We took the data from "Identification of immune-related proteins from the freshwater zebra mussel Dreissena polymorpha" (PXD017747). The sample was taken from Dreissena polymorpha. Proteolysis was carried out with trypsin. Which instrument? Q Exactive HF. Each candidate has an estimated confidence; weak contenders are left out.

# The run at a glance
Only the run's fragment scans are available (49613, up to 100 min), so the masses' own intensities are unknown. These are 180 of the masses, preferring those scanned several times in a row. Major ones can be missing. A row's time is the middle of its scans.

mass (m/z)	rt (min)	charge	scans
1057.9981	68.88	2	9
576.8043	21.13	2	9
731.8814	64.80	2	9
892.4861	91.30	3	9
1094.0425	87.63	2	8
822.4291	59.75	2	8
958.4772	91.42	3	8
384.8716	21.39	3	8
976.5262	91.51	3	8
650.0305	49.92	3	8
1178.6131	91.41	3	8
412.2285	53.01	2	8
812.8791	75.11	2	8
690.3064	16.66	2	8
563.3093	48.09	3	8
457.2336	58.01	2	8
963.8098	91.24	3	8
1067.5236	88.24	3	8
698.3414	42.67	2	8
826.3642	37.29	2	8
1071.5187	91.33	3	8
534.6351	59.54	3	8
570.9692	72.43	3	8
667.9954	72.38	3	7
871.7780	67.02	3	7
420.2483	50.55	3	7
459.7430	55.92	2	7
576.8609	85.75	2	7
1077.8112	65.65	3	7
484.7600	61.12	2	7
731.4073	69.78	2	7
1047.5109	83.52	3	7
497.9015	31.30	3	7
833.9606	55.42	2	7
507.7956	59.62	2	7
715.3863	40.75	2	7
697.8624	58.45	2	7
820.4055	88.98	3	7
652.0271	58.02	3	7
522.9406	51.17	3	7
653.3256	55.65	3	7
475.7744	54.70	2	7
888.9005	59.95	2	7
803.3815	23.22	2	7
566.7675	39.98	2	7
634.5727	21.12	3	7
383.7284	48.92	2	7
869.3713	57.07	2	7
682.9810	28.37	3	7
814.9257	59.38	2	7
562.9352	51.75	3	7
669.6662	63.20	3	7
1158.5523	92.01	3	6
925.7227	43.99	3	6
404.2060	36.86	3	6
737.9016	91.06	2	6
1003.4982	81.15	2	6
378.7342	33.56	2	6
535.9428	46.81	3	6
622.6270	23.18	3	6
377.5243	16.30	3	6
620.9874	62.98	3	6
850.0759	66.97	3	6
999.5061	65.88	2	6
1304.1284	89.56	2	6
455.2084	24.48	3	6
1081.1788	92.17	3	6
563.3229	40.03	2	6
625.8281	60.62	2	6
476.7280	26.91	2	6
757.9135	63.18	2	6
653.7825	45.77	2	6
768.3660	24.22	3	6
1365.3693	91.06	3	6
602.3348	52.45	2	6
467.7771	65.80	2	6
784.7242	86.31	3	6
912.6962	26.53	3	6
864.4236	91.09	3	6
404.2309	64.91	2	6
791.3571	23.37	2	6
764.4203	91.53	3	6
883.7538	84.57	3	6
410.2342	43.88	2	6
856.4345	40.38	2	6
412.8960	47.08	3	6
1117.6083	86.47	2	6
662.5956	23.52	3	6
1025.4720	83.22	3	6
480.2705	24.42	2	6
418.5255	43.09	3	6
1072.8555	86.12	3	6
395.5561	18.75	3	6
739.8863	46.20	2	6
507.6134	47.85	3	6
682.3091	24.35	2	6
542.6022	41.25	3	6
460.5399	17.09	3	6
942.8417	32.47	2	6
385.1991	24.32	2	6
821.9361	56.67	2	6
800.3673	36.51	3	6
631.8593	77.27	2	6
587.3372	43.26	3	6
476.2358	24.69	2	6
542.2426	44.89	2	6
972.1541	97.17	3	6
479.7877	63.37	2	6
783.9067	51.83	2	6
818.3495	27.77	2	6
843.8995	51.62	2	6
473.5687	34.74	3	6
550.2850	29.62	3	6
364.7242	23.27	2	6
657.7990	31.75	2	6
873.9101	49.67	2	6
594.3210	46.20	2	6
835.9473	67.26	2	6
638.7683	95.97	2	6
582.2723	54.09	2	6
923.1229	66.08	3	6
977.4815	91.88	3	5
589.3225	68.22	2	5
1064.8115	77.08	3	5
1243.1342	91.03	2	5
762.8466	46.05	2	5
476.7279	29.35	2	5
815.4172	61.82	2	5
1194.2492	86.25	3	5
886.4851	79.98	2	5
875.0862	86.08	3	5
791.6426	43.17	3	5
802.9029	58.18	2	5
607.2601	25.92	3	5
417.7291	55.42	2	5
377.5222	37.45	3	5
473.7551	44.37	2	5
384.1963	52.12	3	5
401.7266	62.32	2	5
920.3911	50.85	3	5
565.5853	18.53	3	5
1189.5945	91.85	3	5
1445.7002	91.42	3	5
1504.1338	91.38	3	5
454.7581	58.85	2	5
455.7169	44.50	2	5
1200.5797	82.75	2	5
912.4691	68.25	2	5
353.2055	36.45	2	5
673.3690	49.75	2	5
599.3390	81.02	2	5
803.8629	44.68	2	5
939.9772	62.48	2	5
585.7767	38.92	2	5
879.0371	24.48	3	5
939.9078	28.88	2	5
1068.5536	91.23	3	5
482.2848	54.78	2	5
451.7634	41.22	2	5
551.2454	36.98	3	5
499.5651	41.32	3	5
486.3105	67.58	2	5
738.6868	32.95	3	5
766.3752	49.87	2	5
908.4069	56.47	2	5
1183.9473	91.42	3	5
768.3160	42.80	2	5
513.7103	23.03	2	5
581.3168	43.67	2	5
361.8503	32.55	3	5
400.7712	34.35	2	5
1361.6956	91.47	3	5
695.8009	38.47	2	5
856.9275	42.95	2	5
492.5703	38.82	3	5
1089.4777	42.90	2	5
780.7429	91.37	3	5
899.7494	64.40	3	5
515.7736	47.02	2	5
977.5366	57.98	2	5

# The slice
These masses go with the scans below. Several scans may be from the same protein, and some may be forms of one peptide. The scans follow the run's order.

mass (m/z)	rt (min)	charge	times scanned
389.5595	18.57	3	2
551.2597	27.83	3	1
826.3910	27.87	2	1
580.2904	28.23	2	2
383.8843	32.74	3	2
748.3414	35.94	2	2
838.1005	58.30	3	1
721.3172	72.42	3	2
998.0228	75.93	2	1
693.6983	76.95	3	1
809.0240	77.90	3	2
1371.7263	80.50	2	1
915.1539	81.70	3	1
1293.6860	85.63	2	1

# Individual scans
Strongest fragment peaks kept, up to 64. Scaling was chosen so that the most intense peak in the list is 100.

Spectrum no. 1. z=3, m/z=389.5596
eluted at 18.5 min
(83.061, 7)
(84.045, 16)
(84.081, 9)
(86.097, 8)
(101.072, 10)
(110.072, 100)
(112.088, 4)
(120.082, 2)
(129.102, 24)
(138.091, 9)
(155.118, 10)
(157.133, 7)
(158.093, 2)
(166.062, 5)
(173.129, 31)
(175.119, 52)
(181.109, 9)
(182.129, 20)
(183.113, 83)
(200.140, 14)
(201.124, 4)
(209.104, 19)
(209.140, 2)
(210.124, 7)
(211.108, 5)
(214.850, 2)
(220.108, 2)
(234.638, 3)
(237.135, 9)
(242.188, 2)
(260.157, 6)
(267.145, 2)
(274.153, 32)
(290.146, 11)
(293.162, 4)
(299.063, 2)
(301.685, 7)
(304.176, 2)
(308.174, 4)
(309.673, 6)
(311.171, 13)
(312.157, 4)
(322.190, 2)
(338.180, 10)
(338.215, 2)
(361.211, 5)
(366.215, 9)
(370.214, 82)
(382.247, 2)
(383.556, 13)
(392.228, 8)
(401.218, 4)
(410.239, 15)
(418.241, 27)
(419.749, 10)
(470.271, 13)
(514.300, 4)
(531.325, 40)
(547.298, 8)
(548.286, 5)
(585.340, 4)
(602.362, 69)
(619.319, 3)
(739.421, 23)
Possible peptides:
1. QVTVHALKDR: 99%
Peak labels: {"y1 +R": 175.119, "y2 +D": 290.146, "y3 +K": 418.241, "y4 +L": 531.325, "y5 +A": 602.362, "y5^2+": 301.685, "y6 +H": 739.421, "y6^2+": 370.214, "y7^2+ +V": 419.749, "y8^2+ +T": 470.271, "y1-17": 158.093, "y3-17": 401.218, "y4-17": 514.300, "y5-17": 585.340, "y6-18^2+": 361.211, "b2-18": 210.124, "b2-17": 211.108, "b3-18": 311.171, "b3-17": 312.157, "b4-18": 410.239, "b5-18": 547.298, "b5-17": 548.286, "b5-18^2+": 274.153, "b6-17": 619.319, "b6-18^2+": 309.673, "b7-18^2+": 366.215, "a1": 101.072, "a2": 200.140, "precursor-18^3+": 383.556, "internal VT-28": 173.129, "internal HA-28": 181.109, "internal VT-18": 183.113, "internal VT": 201.124, "internal HA": 209.104, "internal VH-28": 209.140, "internal VH": 237.135, "internal LK": 242.188, "internal VHA": 308.174, "internal HAL": 322.190, "internal TVH": 338.180, "immonium Q-17": 84.045, "immonium K-17": 84.081, "immonium L/I": 86.097, "immonium H": 110.072, "immonium R-17": 112.088}

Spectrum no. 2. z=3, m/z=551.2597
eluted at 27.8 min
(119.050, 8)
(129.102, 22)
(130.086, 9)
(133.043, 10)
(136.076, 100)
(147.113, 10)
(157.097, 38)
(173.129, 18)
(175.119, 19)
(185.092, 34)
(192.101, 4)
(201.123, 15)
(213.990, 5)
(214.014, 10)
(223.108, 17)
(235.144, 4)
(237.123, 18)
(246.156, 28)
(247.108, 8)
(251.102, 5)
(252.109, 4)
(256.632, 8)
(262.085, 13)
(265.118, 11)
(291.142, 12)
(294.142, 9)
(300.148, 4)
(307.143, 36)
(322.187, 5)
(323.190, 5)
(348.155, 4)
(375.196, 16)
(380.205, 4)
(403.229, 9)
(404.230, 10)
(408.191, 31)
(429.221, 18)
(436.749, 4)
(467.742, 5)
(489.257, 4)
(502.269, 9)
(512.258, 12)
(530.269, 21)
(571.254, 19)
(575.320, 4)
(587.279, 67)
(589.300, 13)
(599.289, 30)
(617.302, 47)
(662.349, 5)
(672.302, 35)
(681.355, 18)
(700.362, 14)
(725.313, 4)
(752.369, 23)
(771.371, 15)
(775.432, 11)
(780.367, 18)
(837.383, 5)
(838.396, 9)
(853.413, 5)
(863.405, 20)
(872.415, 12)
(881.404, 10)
Possible peptides:
1. RASNTSYTVTYTC[Carbamidomethyl]K: 90%
Peak labels: {"y1 +K": 147.113, "y2 +C[Carbamidomethyl]": 307.143, "y3 +T": 408.191, "y4 +Y": 571.254, "y5 +T": 672.302, "y6 +V": 771.371, "y7 +T": 872.415, "b4": 429.221, "b5 +T": 530.269, "b6 +S": 617.302, "b7 +Y": 780.367, "b8 +T": 881.404, "y1-18": 129.102, "y1-17": 130.086, "b5-18": 512.258, "b5-18^2+": 256.632, "b6-18": 599.289, "b6-18^2+": 300.148, "b8-18": 863.405, "a5": 502.269, "a7": 752.369, "a8": 853.413, "internal TV-28": 173.129, "internal TV": 201.123, "internal SY-28": 223.108, "internal YT-28": 237.123, "internal YT-18": 247.108, "internal SY": 251.102, "internal TC[Carbamidomethyl]": 262.085, "internal YT": 265.118, "immonium C(cam)": 133.043, "immonium Y": 136.076}

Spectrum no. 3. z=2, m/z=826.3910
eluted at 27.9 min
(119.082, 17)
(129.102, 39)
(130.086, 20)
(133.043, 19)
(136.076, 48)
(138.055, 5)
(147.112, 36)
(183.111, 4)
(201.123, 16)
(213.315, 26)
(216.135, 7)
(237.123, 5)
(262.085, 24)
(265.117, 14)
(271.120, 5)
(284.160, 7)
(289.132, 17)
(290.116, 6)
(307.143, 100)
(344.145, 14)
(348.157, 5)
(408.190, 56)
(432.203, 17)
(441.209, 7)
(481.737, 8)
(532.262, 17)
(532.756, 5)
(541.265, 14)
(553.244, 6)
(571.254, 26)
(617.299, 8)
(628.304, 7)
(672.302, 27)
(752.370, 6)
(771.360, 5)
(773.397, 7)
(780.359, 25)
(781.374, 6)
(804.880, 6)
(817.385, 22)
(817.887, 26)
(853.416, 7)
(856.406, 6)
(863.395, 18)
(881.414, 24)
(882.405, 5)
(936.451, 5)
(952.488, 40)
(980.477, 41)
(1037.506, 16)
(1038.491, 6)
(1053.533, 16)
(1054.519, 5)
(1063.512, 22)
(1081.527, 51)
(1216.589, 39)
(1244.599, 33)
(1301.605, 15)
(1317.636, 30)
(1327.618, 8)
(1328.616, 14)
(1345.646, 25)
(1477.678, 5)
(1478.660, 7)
Same neutral mass as scan 2, in a different charge state and at about the same time. Recurring here: that scan's b6, b7, b8, y1, y2, y3, y4 and y5.
Possible peptides:
1. RASNTSYTVTYTC[Carbamidomethyl]K: 99%
Peak labels: {"y1 +K": 147.112, "y2 +C[Carbamidomethyl]": 307.143, "y3 +T": 408.190, "y4 +Y": 571.254, "y5 +T": 672.302, "b6": 617.299, "b7 +Y": 780.359, "b8 +T": 881.414, "b8^2+": 441.209, "b9 +V": 980.477, "b10 +T": 1081.527, "b10^2+": 541.265, "b11 +Y": 1244.599, "b12 +T": 1345.646, "y1-18": 129.102, "y1-17": 130.086, "y2-18": 289.132, "y2-17": 290.116, "y4-18": 553.244, "y13-17": 1478.660, "b8-18": 863.395, "b8-18^2+": 432.203, "b9-18^2+": 481.737, "b10-18": 1063.512, "b10-18^2+": 532.262, "b10-17^2+": 532.756, "b12-18": 1327.618, "b12-17": 1328.616, "a7": 752.370, "a8": 853.416, "a9": 952.488, "a10": 1053.533, "a11": 1216.589, "a12": 1317.636, "precursor-18^2+": 817.385, "internal TV-18": 183.111, "internal TV": 201.123, "internal YT-28": 237.123, "internal TC[Carbamidomethyl]": 262.085, "internal YT": 265.117, "immonium C(cam)": 133.043, "immonium Y": 136.076, "precursor-18^2+ 13C": 817.887}

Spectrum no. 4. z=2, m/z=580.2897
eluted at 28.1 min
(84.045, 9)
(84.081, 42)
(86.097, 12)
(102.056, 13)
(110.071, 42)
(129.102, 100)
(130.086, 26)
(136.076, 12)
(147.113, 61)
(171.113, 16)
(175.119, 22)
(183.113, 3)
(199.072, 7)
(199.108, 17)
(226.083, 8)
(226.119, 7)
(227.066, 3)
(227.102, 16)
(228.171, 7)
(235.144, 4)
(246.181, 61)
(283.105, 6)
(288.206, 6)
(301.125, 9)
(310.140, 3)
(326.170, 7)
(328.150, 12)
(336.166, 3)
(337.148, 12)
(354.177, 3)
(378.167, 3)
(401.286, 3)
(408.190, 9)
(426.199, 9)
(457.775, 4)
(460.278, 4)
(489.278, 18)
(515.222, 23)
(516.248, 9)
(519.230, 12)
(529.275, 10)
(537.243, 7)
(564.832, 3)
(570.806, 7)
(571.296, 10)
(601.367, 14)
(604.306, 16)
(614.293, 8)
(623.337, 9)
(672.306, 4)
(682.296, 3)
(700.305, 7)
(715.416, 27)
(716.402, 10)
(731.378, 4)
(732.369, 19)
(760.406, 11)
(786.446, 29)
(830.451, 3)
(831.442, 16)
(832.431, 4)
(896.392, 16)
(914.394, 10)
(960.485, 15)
Possible peptides:
1. ENGVHYVDVK: 99%
Peak labels: {"y1 +K": 147.113, "y2 +V": 246.181, "y4 +VD": 460.278, "y5 +Y": 623.337, "y6 +H": 760.406, "b5": 537.243, "b6 +Y": 700.305, "b8 +VD": 914.394, "y1-18": 129.102, "y1-17": 130.086, "y2-18": 228.171, "b2-18": 226.083, "b2-17": 227.066, "b3-18": 283.105, "b5-18": 519.230, "b6-18": 682.296, "b8-18": 896.392, "a1": 102.056, "a6": 672.306, "internal YVD": 378.167, "internal HYVD": 515.222, "immonium E-18": 84.045, "immonium K-17": 84.081, "immonium H": 110.071, "immonium Y": 136.076}
Likely also present: TPEVQNSINR (2+, m/z 579.30): y1 175.119, b2 199.108, b3 328.150, y4 489.278, y6 731.378, y7 830.451

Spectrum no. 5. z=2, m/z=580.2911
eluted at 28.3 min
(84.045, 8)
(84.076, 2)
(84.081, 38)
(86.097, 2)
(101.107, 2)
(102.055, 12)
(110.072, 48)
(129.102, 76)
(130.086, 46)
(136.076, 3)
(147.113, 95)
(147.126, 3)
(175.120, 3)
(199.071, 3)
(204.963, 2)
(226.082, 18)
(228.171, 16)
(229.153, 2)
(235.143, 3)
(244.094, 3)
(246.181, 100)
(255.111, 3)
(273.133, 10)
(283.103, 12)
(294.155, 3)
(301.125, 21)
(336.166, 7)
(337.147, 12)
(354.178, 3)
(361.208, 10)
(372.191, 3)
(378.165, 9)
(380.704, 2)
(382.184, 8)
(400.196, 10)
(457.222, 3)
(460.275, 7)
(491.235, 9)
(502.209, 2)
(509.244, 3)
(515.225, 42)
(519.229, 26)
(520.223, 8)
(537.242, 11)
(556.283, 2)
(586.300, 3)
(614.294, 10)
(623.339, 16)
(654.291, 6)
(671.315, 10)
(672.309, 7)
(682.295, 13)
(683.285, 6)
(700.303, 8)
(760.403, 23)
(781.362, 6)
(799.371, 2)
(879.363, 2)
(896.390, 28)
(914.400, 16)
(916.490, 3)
Same precursor as scan 4 and at about the same time. Recurring here: scan 4's b5, b6, b8, y1, y2, y4, y5 and y6.
Possible peptides:
1. ENGVHYVDVK: 99%
Peak labels: {"y1 +K": 147.113, "y2 +V": 246.181, "y3 +D": 361.208, "y4 +V": 460.275, "y5 +Y": 623.339, "y6 +H": 760.403, "y6^2+": 380.704, "y8 +GV": 916.490, "b2 +EN": 244.094, "b5 +GVH": 537.242, "b6 +Y": 700.303, "b7 +V": 799.371, "b7^2+": 400.196, "b8 +D": 914.400, "y1-18": 129.102, "y1-17": 130.086, "y2-18": 228.171, "y2-17": 229.153, "y6-17^2+": 372.191, "b2-18": 226.082, "b3-18": 283.103, "b5-18": 519.229, "b5-17": 520.223, "b6-18": 682.295, "b6-17": 683.285, "b7-18": 781.362, "b8-18": 896.390, "a1": 102.055, "a5": 509.244, "a6": 672.309, "internal GVH": 294.155, "internal YVD": 378.165, "internal GVHY": 457.222, "internal HYVD": 515.225, "immonium E-18": 84.045, "immonium K-17": 84.081, "immonium K": 101.107, "immonium H": 110.072, "immonium Y": 136.076}

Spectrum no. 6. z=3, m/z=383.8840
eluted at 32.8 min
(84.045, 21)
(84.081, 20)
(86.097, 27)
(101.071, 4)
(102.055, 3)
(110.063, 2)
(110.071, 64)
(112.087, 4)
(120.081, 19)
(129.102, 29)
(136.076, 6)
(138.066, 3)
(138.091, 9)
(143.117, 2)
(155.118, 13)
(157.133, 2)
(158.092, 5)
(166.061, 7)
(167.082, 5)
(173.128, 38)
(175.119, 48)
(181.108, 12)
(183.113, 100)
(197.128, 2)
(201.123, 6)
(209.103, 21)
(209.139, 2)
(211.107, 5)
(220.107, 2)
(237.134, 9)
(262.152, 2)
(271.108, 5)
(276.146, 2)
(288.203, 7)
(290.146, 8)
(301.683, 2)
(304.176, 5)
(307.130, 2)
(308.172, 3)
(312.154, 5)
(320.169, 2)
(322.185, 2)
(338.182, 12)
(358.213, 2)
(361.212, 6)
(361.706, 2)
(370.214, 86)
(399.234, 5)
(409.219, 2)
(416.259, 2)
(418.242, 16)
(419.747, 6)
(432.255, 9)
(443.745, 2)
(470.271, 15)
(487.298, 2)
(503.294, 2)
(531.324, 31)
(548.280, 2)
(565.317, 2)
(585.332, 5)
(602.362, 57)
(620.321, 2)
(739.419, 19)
Relative to scan 1, the neutral mass is about 17.03 Da lighter. Shared peaks include that scan's y3, y4, y5, y5^2+, y6, y6^2+, y7^2+ and y8^2+.
Possible peptides:
1. [Gln->pyro-Glu]-QVTVHALKDR: 99%
Peak labels: {"y1 +R": 175.119, "y2 +D": 290.146, "y3 +K": 418.242, "y4 +L": 531.324, "y5 +A": 602.362, "y5^2+": 301.683, "y6 +H": 739.419, "y6^2+": 370.214, "y7^2+ +V": 419.747, "y8^2+ +T": 470.271, "b2 +[Gln->pyro-Glu]-QV": 211.107, "b3 +T": 312.154, "b5 +VH": 548.280, "y1-17": 158.092, "y5-17": 585.332, "y6-18^2+": 361.212, "a1": 84.045, "a2": 183.113, "internal VT-28": 173.128, "internal HA-28": 181.108, "internal VT": 201.123, "internal HA": 209.103, "internal VH-28": 209.139, "internal VH": 237.134, "internal VHA": 308.172, "internal TVH-18": 320.169, "internal HAL": 322.185, "internal TVH": 338.182, "internal TVHA": 409.219, "immonium K-17": 84.081, "immonium L/I": 86.097, "immonium Q": 101.071, "immonium H": 110.071, "immonium R-17": 112.087}

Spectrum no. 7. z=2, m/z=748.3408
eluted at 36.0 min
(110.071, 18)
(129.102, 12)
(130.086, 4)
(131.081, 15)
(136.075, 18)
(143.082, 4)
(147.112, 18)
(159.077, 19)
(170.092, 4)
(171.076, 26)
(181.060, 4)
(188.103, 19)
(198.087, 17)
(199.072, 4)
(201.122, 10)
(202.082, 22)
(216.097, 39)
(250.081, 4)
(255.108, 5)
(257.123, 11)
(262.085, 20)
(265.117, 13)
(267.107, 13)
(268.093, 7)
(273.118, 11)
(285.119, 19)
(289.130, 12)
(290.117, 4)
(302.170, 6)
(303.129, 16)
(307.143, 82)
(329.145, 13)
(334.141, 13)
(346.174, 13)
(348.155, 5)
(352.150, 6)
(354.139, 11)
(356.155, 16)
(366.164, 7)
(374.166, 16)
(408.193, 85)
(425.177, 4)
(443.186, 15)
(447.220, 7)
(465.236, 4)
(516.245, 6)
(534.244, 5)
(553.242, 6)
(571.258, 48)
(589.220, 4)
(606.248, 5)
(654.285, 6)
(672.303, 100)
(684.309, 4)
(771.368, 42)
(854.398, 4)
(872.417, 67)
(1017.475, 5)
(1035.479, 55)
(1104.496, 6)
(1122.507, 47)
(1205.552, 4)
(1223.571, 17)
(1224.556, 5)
Compared with scan 2, this peptide measures about 156.09 Da lighter. Recurring here: scan 2's y1, y2, y3, y4, y5, y6 and y7.
Possible peptides:
1. ASNTSYTVTYTC[Carbamidomethyl]K: 99%
Peak labels: {"y1 +K": 147.112, "y2 +C[Carbamidomethyl]": 307.143, "y3 +T": 408.193, "y4 +Y": 571.258, "y5 +T": 672.303, "y6 +V": 771.368, "y7 +T": 872.417, "y8 +Y": 1035.479, "y9 +S": 1122.507, "y10 +T": 1223.571, "b2 +AS": 159.077, "b3 +N": 273.118, "b4 +T": 374.166, "y1-18": 129.102, "y1-17": 130.086, "y2-18": 289.130, "y2-17": 290.117, "y4-18": 553.242, "y5-18": 654.285, "y7-18": 854.398, "y8-18": 1017.475, "y9-18": 1104.496, "y10-18": 1205.552, "b3-18": 255.108, "b4-18": 356.155, "b5-18": 443.186, "b6-18": 606.248, "a2": 131.081, "a4": 346.174, "internal NT-28": 188.103, "internal NT-18": 198.087, "internal TV": 201.122, "internal SN": 202.082, "internal NT": 216.097, "internal TC[Carbamidomethyl]": 262.085, "internal YT": 265.117, "internal SNT-18": 285.119, "internal TVT": 302.170, "internal SNT": 303.129, "internal TSY-18": 334.141, "internal TYT-18": 348.155, "internal TSY": 352.150, "internal TYT": 366.164, "internal YTVT": 465.236, "immonium Y": 136.075}

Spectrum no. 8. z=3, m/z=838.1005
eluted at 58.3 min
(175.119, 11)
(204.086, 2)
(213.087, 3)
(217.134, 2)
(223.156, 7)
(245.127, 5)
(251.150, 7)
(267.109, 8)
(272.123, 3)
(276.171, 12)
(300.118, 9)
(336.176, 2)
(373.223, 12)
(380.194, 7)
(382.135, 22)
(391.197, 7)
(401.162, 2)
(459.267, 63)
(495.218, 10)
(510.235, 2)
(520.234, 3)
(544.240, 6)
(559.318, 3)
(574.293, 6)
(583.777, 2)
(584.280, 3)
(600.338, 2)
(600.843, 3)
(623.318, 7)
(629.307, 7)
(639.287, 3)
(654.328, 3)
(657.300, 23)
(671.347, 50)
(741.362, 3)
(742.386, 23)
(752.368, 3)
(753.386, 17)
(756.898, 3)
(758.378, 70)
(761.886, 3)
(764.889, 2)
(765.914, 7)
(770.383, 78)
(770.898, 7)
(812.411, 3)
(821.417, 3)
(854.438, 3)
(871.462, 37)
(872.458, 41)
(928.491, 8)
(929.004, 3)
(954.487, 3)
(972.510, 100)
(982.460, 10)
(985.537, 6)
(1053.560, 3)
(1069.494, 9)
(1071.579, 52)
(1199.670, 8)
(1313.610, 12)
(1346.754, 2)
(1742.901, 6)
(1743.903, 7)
Possible peptides:
1. FKDEHIPDSPFKVTISPDGGVAR: 99%
Peak labels: {"y1 +R": 175.119, "y5": 459.267, "y6 +D": 574.293, "y7 +P": 671.347, "y7^2+": 336.176, "y8 +S": 758.378, "y9 +I": 871.462, "y10 +T": 972.510, "y11 +V": 1071.579, "y12 +K": 1199.670, "y12^2+": 600.338, "y13 +F": 1346.754, "y15^2+ +SP": 765.914, "y17 +PD": 1742.901, "y18^2+ +I": 928.491, "b2 +FK": 276.171, "b3 +D": 391.197, "b4 +E": 520.234, "b5 +H": 657.300, "b6 +I": 770.383, "b8 +PD": 982.460, "b9 +S": 1069.494, "b10^2+ +P": 583.777, "b11 +F": 1313.610, "b13^2+ +KV": 770.898, "b14^2+ +T": 821.417, "y9-17": 854.438, "y11-18": 1053.560, "b5-18": 639.287, "b6-18": 752.368, "b13-18^2+": 761.886, "b14-18^2+": 812.411, "a5": 629.307, "a6": 742.386, "internal PD": 213.087, "internal PF-28": 217.134, "internal HI-28": 223.156, "internal PF": 245.127, "internal HI": 251.150, "internal EH": 267.109, "internal PDS": 300.118, "internal PFK": 373.223, "internal EHI": 380.194, "internal DEH": 382.135, "internal DEHI": 495.218, "internal PDSPF": 544.240, "b10^2+ 13C": 584.280, "y12^2+ 13C": 600.843, "y9 13C": 872.458, "y17 13C": 1743.903}

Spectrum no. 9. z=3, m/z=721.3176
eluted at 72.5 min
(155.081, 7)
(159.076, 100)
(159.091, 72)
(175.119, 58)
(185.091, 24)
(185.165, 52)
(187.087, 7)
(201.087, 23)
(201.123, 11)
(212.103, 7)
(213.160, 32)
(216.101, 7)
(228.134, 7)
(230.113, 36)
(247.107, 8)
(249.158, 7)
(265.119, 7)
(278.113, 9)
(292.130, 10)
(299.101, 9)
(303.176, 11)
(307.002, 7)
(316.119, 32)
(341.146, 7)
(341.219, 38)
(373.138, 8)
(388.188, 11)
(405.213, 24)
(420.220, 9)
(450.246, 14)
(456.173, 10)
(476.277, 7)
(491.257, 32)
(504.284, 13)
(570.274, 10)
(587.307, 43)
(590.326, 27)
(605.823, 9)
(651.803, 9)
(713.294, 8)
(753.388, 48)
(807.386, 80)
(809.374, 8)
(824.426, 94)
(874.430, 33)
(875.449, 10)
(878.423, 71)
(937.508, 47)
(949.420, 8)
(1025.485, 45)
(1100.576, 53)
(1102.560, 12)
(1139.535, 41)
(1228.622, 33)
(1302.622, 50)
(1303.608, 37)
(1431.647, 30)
Possible peptides:
1. TGAEDAWEYNFAGYHFQR: 75%
2. something else: 25%
Peak labels: {"y1 +R": 175.119, "y2 +Q": 303.176, "y3 +F": 450.246, "y4 +H": 587.307, "y6 +GY": 807.386, "y7 +A": 878.423, "y8 +F": 1025.485, "y9 +N": 1139.535, "y9^2+": 570.274, "y10 +Y": 1302.622, "y10^2+": 651.803, "y11 +E": 1431.647, "y12^2+ +W": 809.374, "b2 +TG": 159.076, "b3 +A": 230.113, "b3-18": 212.103, "b4-18": 341.146, "b5-18": 456.173, "b7-18": 713.294, "internal AE": 201.087, "internal YN": 278.113, "internal AGY": 292.130, "internal GAED": 373.138, "immonium W": 159.091}

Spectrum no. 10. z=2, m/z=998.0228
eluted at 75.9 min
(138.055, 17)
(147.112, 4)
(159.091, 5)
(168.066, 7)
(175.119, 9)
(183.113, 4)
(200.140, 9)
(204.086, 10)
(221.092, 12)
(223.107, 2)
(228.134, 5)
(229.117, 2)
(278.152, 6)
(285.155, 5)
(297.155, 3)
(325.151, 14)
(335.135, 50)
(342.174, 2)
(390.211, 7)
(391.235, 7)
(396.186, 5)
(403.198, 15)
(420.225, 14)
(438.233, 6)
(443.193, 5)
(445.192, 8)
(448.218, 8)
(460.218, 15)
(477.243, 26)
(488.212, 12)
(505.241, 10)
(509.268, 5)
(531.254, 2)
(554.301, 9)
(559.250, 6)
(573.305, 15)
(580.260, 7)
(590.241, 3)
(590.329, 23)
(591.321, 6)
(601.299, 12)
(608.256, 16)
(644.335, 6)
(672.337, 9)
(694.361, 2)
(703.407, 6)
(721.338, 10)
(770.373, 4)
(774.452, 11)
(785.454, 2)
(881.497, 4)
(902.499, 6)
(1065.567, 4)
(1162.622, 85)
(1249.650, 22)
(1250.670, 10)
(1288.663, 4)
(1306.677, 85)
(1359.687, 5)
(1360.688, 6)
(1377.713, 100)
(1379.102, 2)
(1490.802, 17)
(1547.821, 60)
Possible peptides: not identified

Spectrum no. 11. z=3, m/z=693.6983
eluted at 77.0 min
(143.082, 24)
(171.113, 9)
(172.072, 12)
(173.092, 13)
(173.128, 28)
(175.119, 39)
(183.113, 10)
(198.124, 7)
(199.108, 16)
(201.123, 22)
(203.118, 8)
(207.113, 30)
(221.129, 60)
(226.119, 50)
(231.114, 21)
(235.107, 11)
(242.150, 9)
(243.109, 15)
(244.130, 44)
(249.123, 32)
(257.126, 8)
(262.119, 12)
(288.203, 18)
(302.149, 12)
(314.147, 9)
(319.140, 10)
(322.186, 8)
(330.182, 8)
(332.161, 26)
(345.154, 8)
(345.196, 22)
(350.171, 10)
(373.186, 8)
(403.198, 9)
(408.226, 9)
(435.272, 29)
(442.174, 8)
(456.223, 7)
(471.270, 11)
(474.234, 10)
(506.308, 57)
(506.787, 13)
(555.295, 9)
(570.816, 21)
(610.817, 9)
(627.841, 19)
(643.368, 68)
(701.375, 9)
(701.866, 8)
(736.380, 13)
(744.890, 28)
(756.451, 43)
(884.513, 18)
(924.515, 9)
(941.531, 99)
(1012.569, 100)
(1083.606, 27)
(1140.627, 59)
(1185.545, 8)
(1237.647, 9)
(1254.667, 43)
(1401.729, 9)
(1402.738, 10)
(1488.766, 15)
Possible peptides:
1. AATFTVSFNGAAGQLHAFIR: 99%
Peak labels: {"y1 +R": 175.119, "y2 +I": 288.203, "y3 +F": 435.272, "y4 +A": 506.308, "y5 +H": 643.368, "y5^2+": 322.186, "y6 +L": 756.451, "y7 +Q": 884.513, "y8 +G": 941.531, "y8^2+": 471.270, "y9 +A": 1012.569, "y9^2+": 506.787, "y10 +A": 1083.606, "y11 +G": 1140.627, "y11^2+": 570.816, "y12 +N": 1254.667, "y12^2+": 627.841, "y13 +F": 1401.729, "y13^2+": 701.375, "y14 +S": 1488.766, "y14^2+": 744.890, "b2 +AA": 143.082, "b3 +T": 244.130, "y12-17": 1237.647, "y14-17^2+": 736.380, "b3-18": 226.119, "b4-18": 373.186, "b5-18": 474.234, "internal NG": 172.072, "internal AT": 173.092, "internal TV-28": 173.128, "internal TV-18": 183.113, "internal TV": 201.123, "internal SF-28": 207.113, "internal TF-28": 221.129, "internal TF-18": 231.114, "internal SF": 235.107, "internal QL": 242.150, "internal NGA": 243.109, "internal TF": 249.123, "internal AGQ": 257.126, "internal FN": 262.119, "internal NGAA": 314.147, "internal FNG": 319.140, "internal TFT-18": 332.161, "internal TFT": 350.171, "y13 13C": 1402.738}

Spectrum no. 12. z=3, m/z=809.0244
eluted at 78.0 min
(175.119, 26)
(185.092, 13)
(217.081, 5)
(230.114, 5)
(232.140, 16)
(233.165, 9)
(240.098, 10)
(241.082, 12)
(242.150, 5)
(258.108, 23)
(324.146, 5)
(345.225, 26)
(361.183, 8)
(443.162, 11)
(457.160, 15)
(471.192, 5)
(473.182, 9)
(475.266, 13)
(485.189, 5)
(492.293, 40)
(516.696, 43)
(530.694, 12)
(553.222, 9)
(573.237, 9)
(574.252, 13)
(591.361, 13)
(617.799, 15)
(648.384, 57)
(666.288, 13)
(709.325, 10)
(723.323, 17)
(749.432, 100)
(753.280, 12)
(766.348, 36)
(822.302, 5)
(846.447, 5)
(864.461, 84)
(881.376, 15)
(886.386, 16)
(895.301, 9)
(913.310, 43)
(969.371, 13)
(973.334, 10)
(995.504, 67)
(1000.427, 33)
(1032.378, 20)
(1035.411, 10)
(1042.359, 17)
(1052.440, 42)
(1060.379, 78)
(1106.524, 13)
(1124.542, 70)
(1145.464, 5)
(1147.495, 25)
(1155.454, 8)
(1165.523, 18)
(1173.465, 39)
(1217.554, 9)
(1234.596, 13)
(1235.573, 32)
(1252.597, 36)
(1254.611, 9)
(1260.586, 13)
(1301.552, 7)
Possible peptides:
1. SPSGGHDDC[Carbamidomethyl]FIQEMDTGVFGIR: 99%
Peak labels: {"y1 +R": 175.119, "y3 +GI": 345.225, "y4 +F": 492.293, "y5 +V": 591.361, "y6 +G": 648.384, "y7 +T": 749.432, "y8 +D": 864.461, "y9 +M": 995.504, "y10 +E": 1124.542, "y11 +Q": 1252.597, "b2 +SP": 185.092, "b8": 753.280, "b9 +C[Carbamidomethyl]": 913.310, "b9^2+": 457.160, "b10 +F": 1060.379, "b10^2+": 530.694, "b11 +I": 1173.465, "y4-17": 475.266, "y8-18": 846.447, "y10-18": 1106.524, "y11-18": 1234.596, "y11-17": 1235.573, "y11-18^2+": 617.799, "b9-18": 895.301, "b10-18": 1042.359, "b11-18": 1155.454, "a10": 1032.378, "a11": 1145.464, "internal DT": 217.081, "internal QE-28": 230.114, "internal QE-18": 240.098, "internal IQ": 242.150, "internal QE": 258.108}

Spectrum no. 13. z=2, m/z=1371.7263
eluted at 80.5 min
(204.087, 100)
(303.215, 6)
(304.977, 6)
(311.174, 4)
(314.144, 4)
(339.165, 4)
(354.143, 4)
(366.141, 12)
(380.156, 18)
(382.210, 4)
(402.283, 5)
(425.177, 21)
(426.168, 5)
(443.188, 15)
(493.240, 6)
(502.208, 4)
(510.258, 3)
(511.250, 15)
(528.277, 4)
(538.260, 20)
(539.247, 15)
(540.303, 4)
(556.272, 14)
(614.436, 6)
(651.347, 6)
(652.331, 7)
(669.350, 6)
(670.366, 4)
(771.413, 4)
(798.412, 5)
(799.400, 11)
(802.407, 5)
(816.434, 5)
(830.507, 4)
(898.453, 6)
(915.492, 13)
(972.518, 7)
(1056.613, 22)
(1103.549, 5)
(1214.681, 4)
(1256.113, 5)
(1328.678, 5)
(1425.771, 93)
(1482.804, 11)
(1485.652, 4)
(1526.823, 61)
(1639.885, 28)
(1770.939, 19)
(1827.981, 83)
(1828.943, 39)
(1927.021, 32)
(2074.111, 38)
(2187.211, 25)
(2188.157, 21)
Possible peptides:
1. EAGNAILFVGMITPNGTPESELVVKR: 99%
Peak labels: {"y2 +KR": 303.215, "y3 +V": 402.283, "y5 +LV": 614.436, "y7 +SE": 830.507, "y9 +PE": 1056.613, "y11 +GT": 1214.681, "y13 +PN": 1425.771, "y14 +T": 1526.823, "y15 +I": 1639.885, "y16 +M": 1770.939, "y17 +G": 1827.981, "y18 +V": 1927.021, "y19 +F": 2074.111, "y20 +L": 2187.211, "b5": 443.188, "b6 +I": 556.272, "b7 +L": 669.350, "b8 +F": 816.434, "b9 +V": 915.492, "b10 +G": 972.518, "b11 +M": 1103.549, "b4-18": 354.143, "b5-18": 425.177, "b5-17": 426.168, "b6-18": 538.260, "b6-17": 539.247, "b7-18": 651.347, "b7-17": 652.331, "b8-18": 798.412, "b8-17": 799.400, "b9-17": 898.453, "a6": 528.277, "internal AGNA": 314.144}

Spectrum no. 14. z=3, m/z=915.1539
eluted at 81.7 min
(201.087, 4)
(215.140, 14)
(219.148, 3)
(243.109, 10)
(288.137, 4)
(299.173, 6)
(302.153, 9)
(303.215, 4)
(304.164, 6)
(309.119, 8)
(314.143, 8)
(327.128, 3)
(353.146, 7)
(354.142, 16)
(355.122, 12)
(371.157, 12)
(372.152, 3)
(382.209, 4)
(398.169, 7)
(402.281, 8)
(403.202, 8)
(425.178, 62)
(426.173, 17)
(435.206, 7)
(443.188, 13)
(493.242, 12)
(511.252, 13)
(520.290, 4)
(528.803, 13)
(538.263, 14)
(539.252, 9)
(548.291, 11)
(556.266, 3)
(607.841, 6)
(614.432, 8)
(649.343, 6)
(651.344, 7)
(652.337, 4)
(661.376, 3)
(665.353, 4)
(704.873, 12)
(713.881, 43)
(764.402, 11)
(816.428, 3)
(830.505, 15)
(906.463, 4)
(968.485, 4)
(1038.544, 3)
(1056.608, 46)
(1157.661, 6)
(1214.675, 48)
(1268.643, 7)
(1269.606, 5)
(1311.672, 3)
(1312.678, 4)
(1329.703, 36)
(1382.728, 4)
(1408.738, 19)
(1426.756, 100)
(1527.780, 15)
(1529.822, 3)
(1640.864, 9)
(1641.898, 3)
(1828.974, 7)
Against scan 13, the neutral mass is about 1.00 Da heavier. Recurring here: scan 13's b6, b8, y2, y3, y5, y7, y9 and y11. Moved by the same mass: scan 13's y13 to 1426.756, y15 to 1640.864, y17 to 1828.974.
Possible peptides:
1. EAGNAILFVGMITPN[Deamidated]GTPESELVVKR: 99%
Peak labels: {"y2 +KR": 303.215, "y3 +V": 402.281, "y5 +LV": 614.432, "y7 +SE": 830.505, "y9 +PE": 1056.608, "y9^2+": 528.803, "y10 +T": 1157.661, "y11 +G": 1214.675, "y11^2+": 607.841, "y12 +N[Deamidated]": 1329.703, "y12^2+": 665.353, "y13 +P": 1426.756, "y13^2+": 713.881, "y14 +T": 1527.780, "y14^2+": 764.402, "y15 +I": 1640.864, "y17 +GM": 1828.974, "b2 +EA": 201.087, "b4 +GN": 372.152, "b5 +A": 443.188, "b6 +I": 556.266, "b8 +LF": 816.428, "y9-17^2+": 520.290, "y12-18": 1311.672, "y12-17": 1312.678, "y13-18": 1408.738, "y13-18^2+": 704.873, "y17-17^2+": 906.463, "b4-18": 354.142, "b4-17": 355.122, "b5-18": 425.178, "b6-18": 538.263, "b6-17": 539.252, "b7-18": 651.344, "b7-17": 652.337, "internal IT": 215.140, "internal AGN": 243.109, "internal VGM": 288.137, "internal NAI": 299.173, "internal GMI": 302.153, "internal FVG": 304.164, "internal AGNA": 314.143, "internal TPN[Deamidated]G": 371.157, "internal GMIT": 403.202, "internal FVGM": 435.206}

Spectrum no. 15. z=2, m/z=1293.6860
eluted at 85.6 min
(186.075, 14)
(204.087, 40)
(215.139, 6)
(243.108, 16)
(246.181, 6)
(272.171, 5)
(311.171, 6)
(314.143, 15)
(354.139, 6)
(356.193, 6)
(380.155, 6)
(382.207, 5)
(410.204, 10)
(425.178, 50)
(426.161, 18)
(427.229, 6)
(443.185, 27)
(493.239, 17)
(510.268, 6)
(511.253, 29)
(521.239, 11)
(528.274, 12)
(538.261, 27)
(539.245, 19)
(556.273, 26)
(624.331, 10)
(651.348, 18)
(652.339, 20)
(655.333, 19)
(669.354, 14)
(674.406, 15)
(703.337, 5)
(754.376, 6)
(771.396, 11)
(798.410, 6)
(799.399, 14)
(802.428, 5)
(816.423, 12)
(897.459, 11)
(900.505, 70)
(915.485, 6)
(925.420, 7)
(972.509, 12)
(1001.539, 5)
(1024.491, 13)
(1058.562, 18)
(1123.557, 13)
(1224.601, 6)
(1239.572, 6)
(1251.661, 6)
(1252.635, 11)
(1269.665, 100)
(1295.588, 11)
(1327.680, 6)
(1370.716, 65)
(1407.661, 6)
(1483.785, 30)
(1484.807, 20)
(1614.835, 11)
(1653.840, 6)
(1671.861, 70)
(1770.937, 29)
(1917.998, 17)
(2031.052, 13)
Against scan 13, this peptide measures about 156.08 Da lighter. Recurring here: that scan's b5, b6, b7, b8, b9 and b10. Shifted by that mass: scan 13's y13 to 1269.665 (y12 here), y14 to 1370.716 (y13 here), y15 to 1483.785 (y14 here), y16 to 1614.835 (y15 here), y18 to 1770.937 (y17 here).
Possible peptides:
1. EAGNAILFVGMITPNGTPESELVVK: 90%
Peak labels: {"y2 +VK": 246.181, "y6": 674.406, "y8 +PE": 900.505, "y9 +T": 1001.539, "y10 +G": 1058.562, "y12 +PN": 1269.665, "y13 +T": 1370.716, "y14 +I": 1483.785, "y15 +M": 1614.835, "y16 +G": 1671.861, "y17 +V": 1770.937, "y18 +F": 1917.998, "y19 +L": 2031.052, "b5": 443.185, "b6 +I": 556.273, "b7 +L": 669.354, "b8 +F": 816.423, "b9 +V": 915.485, "b10 +G": 972.509, "y12-18": 1251.661, "y12-17": 1252.635, "y16-18": 1653.840, "b4-18": 354.139, "b5-18": 425.178, "b5-17": 426.161, "b6-18": 538.261, "b6-17": 539.245, "b7-18": 651.348, "b7-17": 652.339, "b8-18": 798.410, "b8-17": 799.399, "a6": 528.274, "internal IT": 215.139, "internal AGN": 243.108, "internal AGNA": 314.143, "internal GNAI": 356.193}

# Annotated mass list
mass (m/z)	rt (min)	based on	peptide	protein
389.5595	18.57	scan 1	QVTVHALKDR	Filamin-A (A0A9D4RKE0)
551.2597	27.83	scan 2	RASNTSYTVTYTC[Carbamidomethyl]K	Filamin-A (A0A9D4RKE0)
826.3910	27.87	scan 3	RASNTSYTVTYTC[Carbamidomethyl]K	Filamin-A (A0A9D4RKE0)
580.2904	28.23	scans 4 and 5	ENGVHYVDVK	Filamin-A (A0A9D4RKE0)
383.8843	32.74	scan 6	[Gln->pyro-Glu]-QVTVHALKDR	Filamin-A (A0A9D4RKE0)
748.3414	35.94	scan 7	ASNTSYTVTYTC[Carbamidomethyl]K	Filamin-A (A0A9D4RKE0)
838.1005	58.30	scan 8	FKDEHIPDSPFKVTISPDGGVAR	Filamin-A (A0A9D4RKE0)
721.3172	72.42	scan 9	TGAEDAWEYNFAGYHFQR (uncertain)	-
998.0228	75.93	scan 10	unknown	-
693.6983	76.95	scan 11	AATFTVSFNGAAGQLHAFIR	Filamin-A (A0A9D4RKE0)
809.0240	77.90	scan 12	SPSGGHDDC[Carbamidomethyl]FIQEMDTGVFGIR	Filamin-A (A0A9D4RKE0)
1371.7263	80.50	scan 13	EAGNAILFVGMITPNGTPESELVVKR	Filamin-A (A0A9D4RKE0)
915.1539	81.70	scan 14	EAGNAILFVGMITPN[Deamidated]GTPESELVVKR	Filamin-A (A0A9D4RKE0)
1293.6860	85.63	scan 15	EAGNAILFVGMITPNGTPESELVVK	Filamin-A (A0A9D4RKE0)

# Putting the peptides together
- Scans 1, 2, 3, 4, 5, 6, 7, 8, 11, 12, 13, 14 and 15: 9 peptides of Filamin-A (DPMN_032751, A0A9D4RKE0). These scans cover residues 520-552, 559-600, 605-614 and 786-824 of its 916 residues.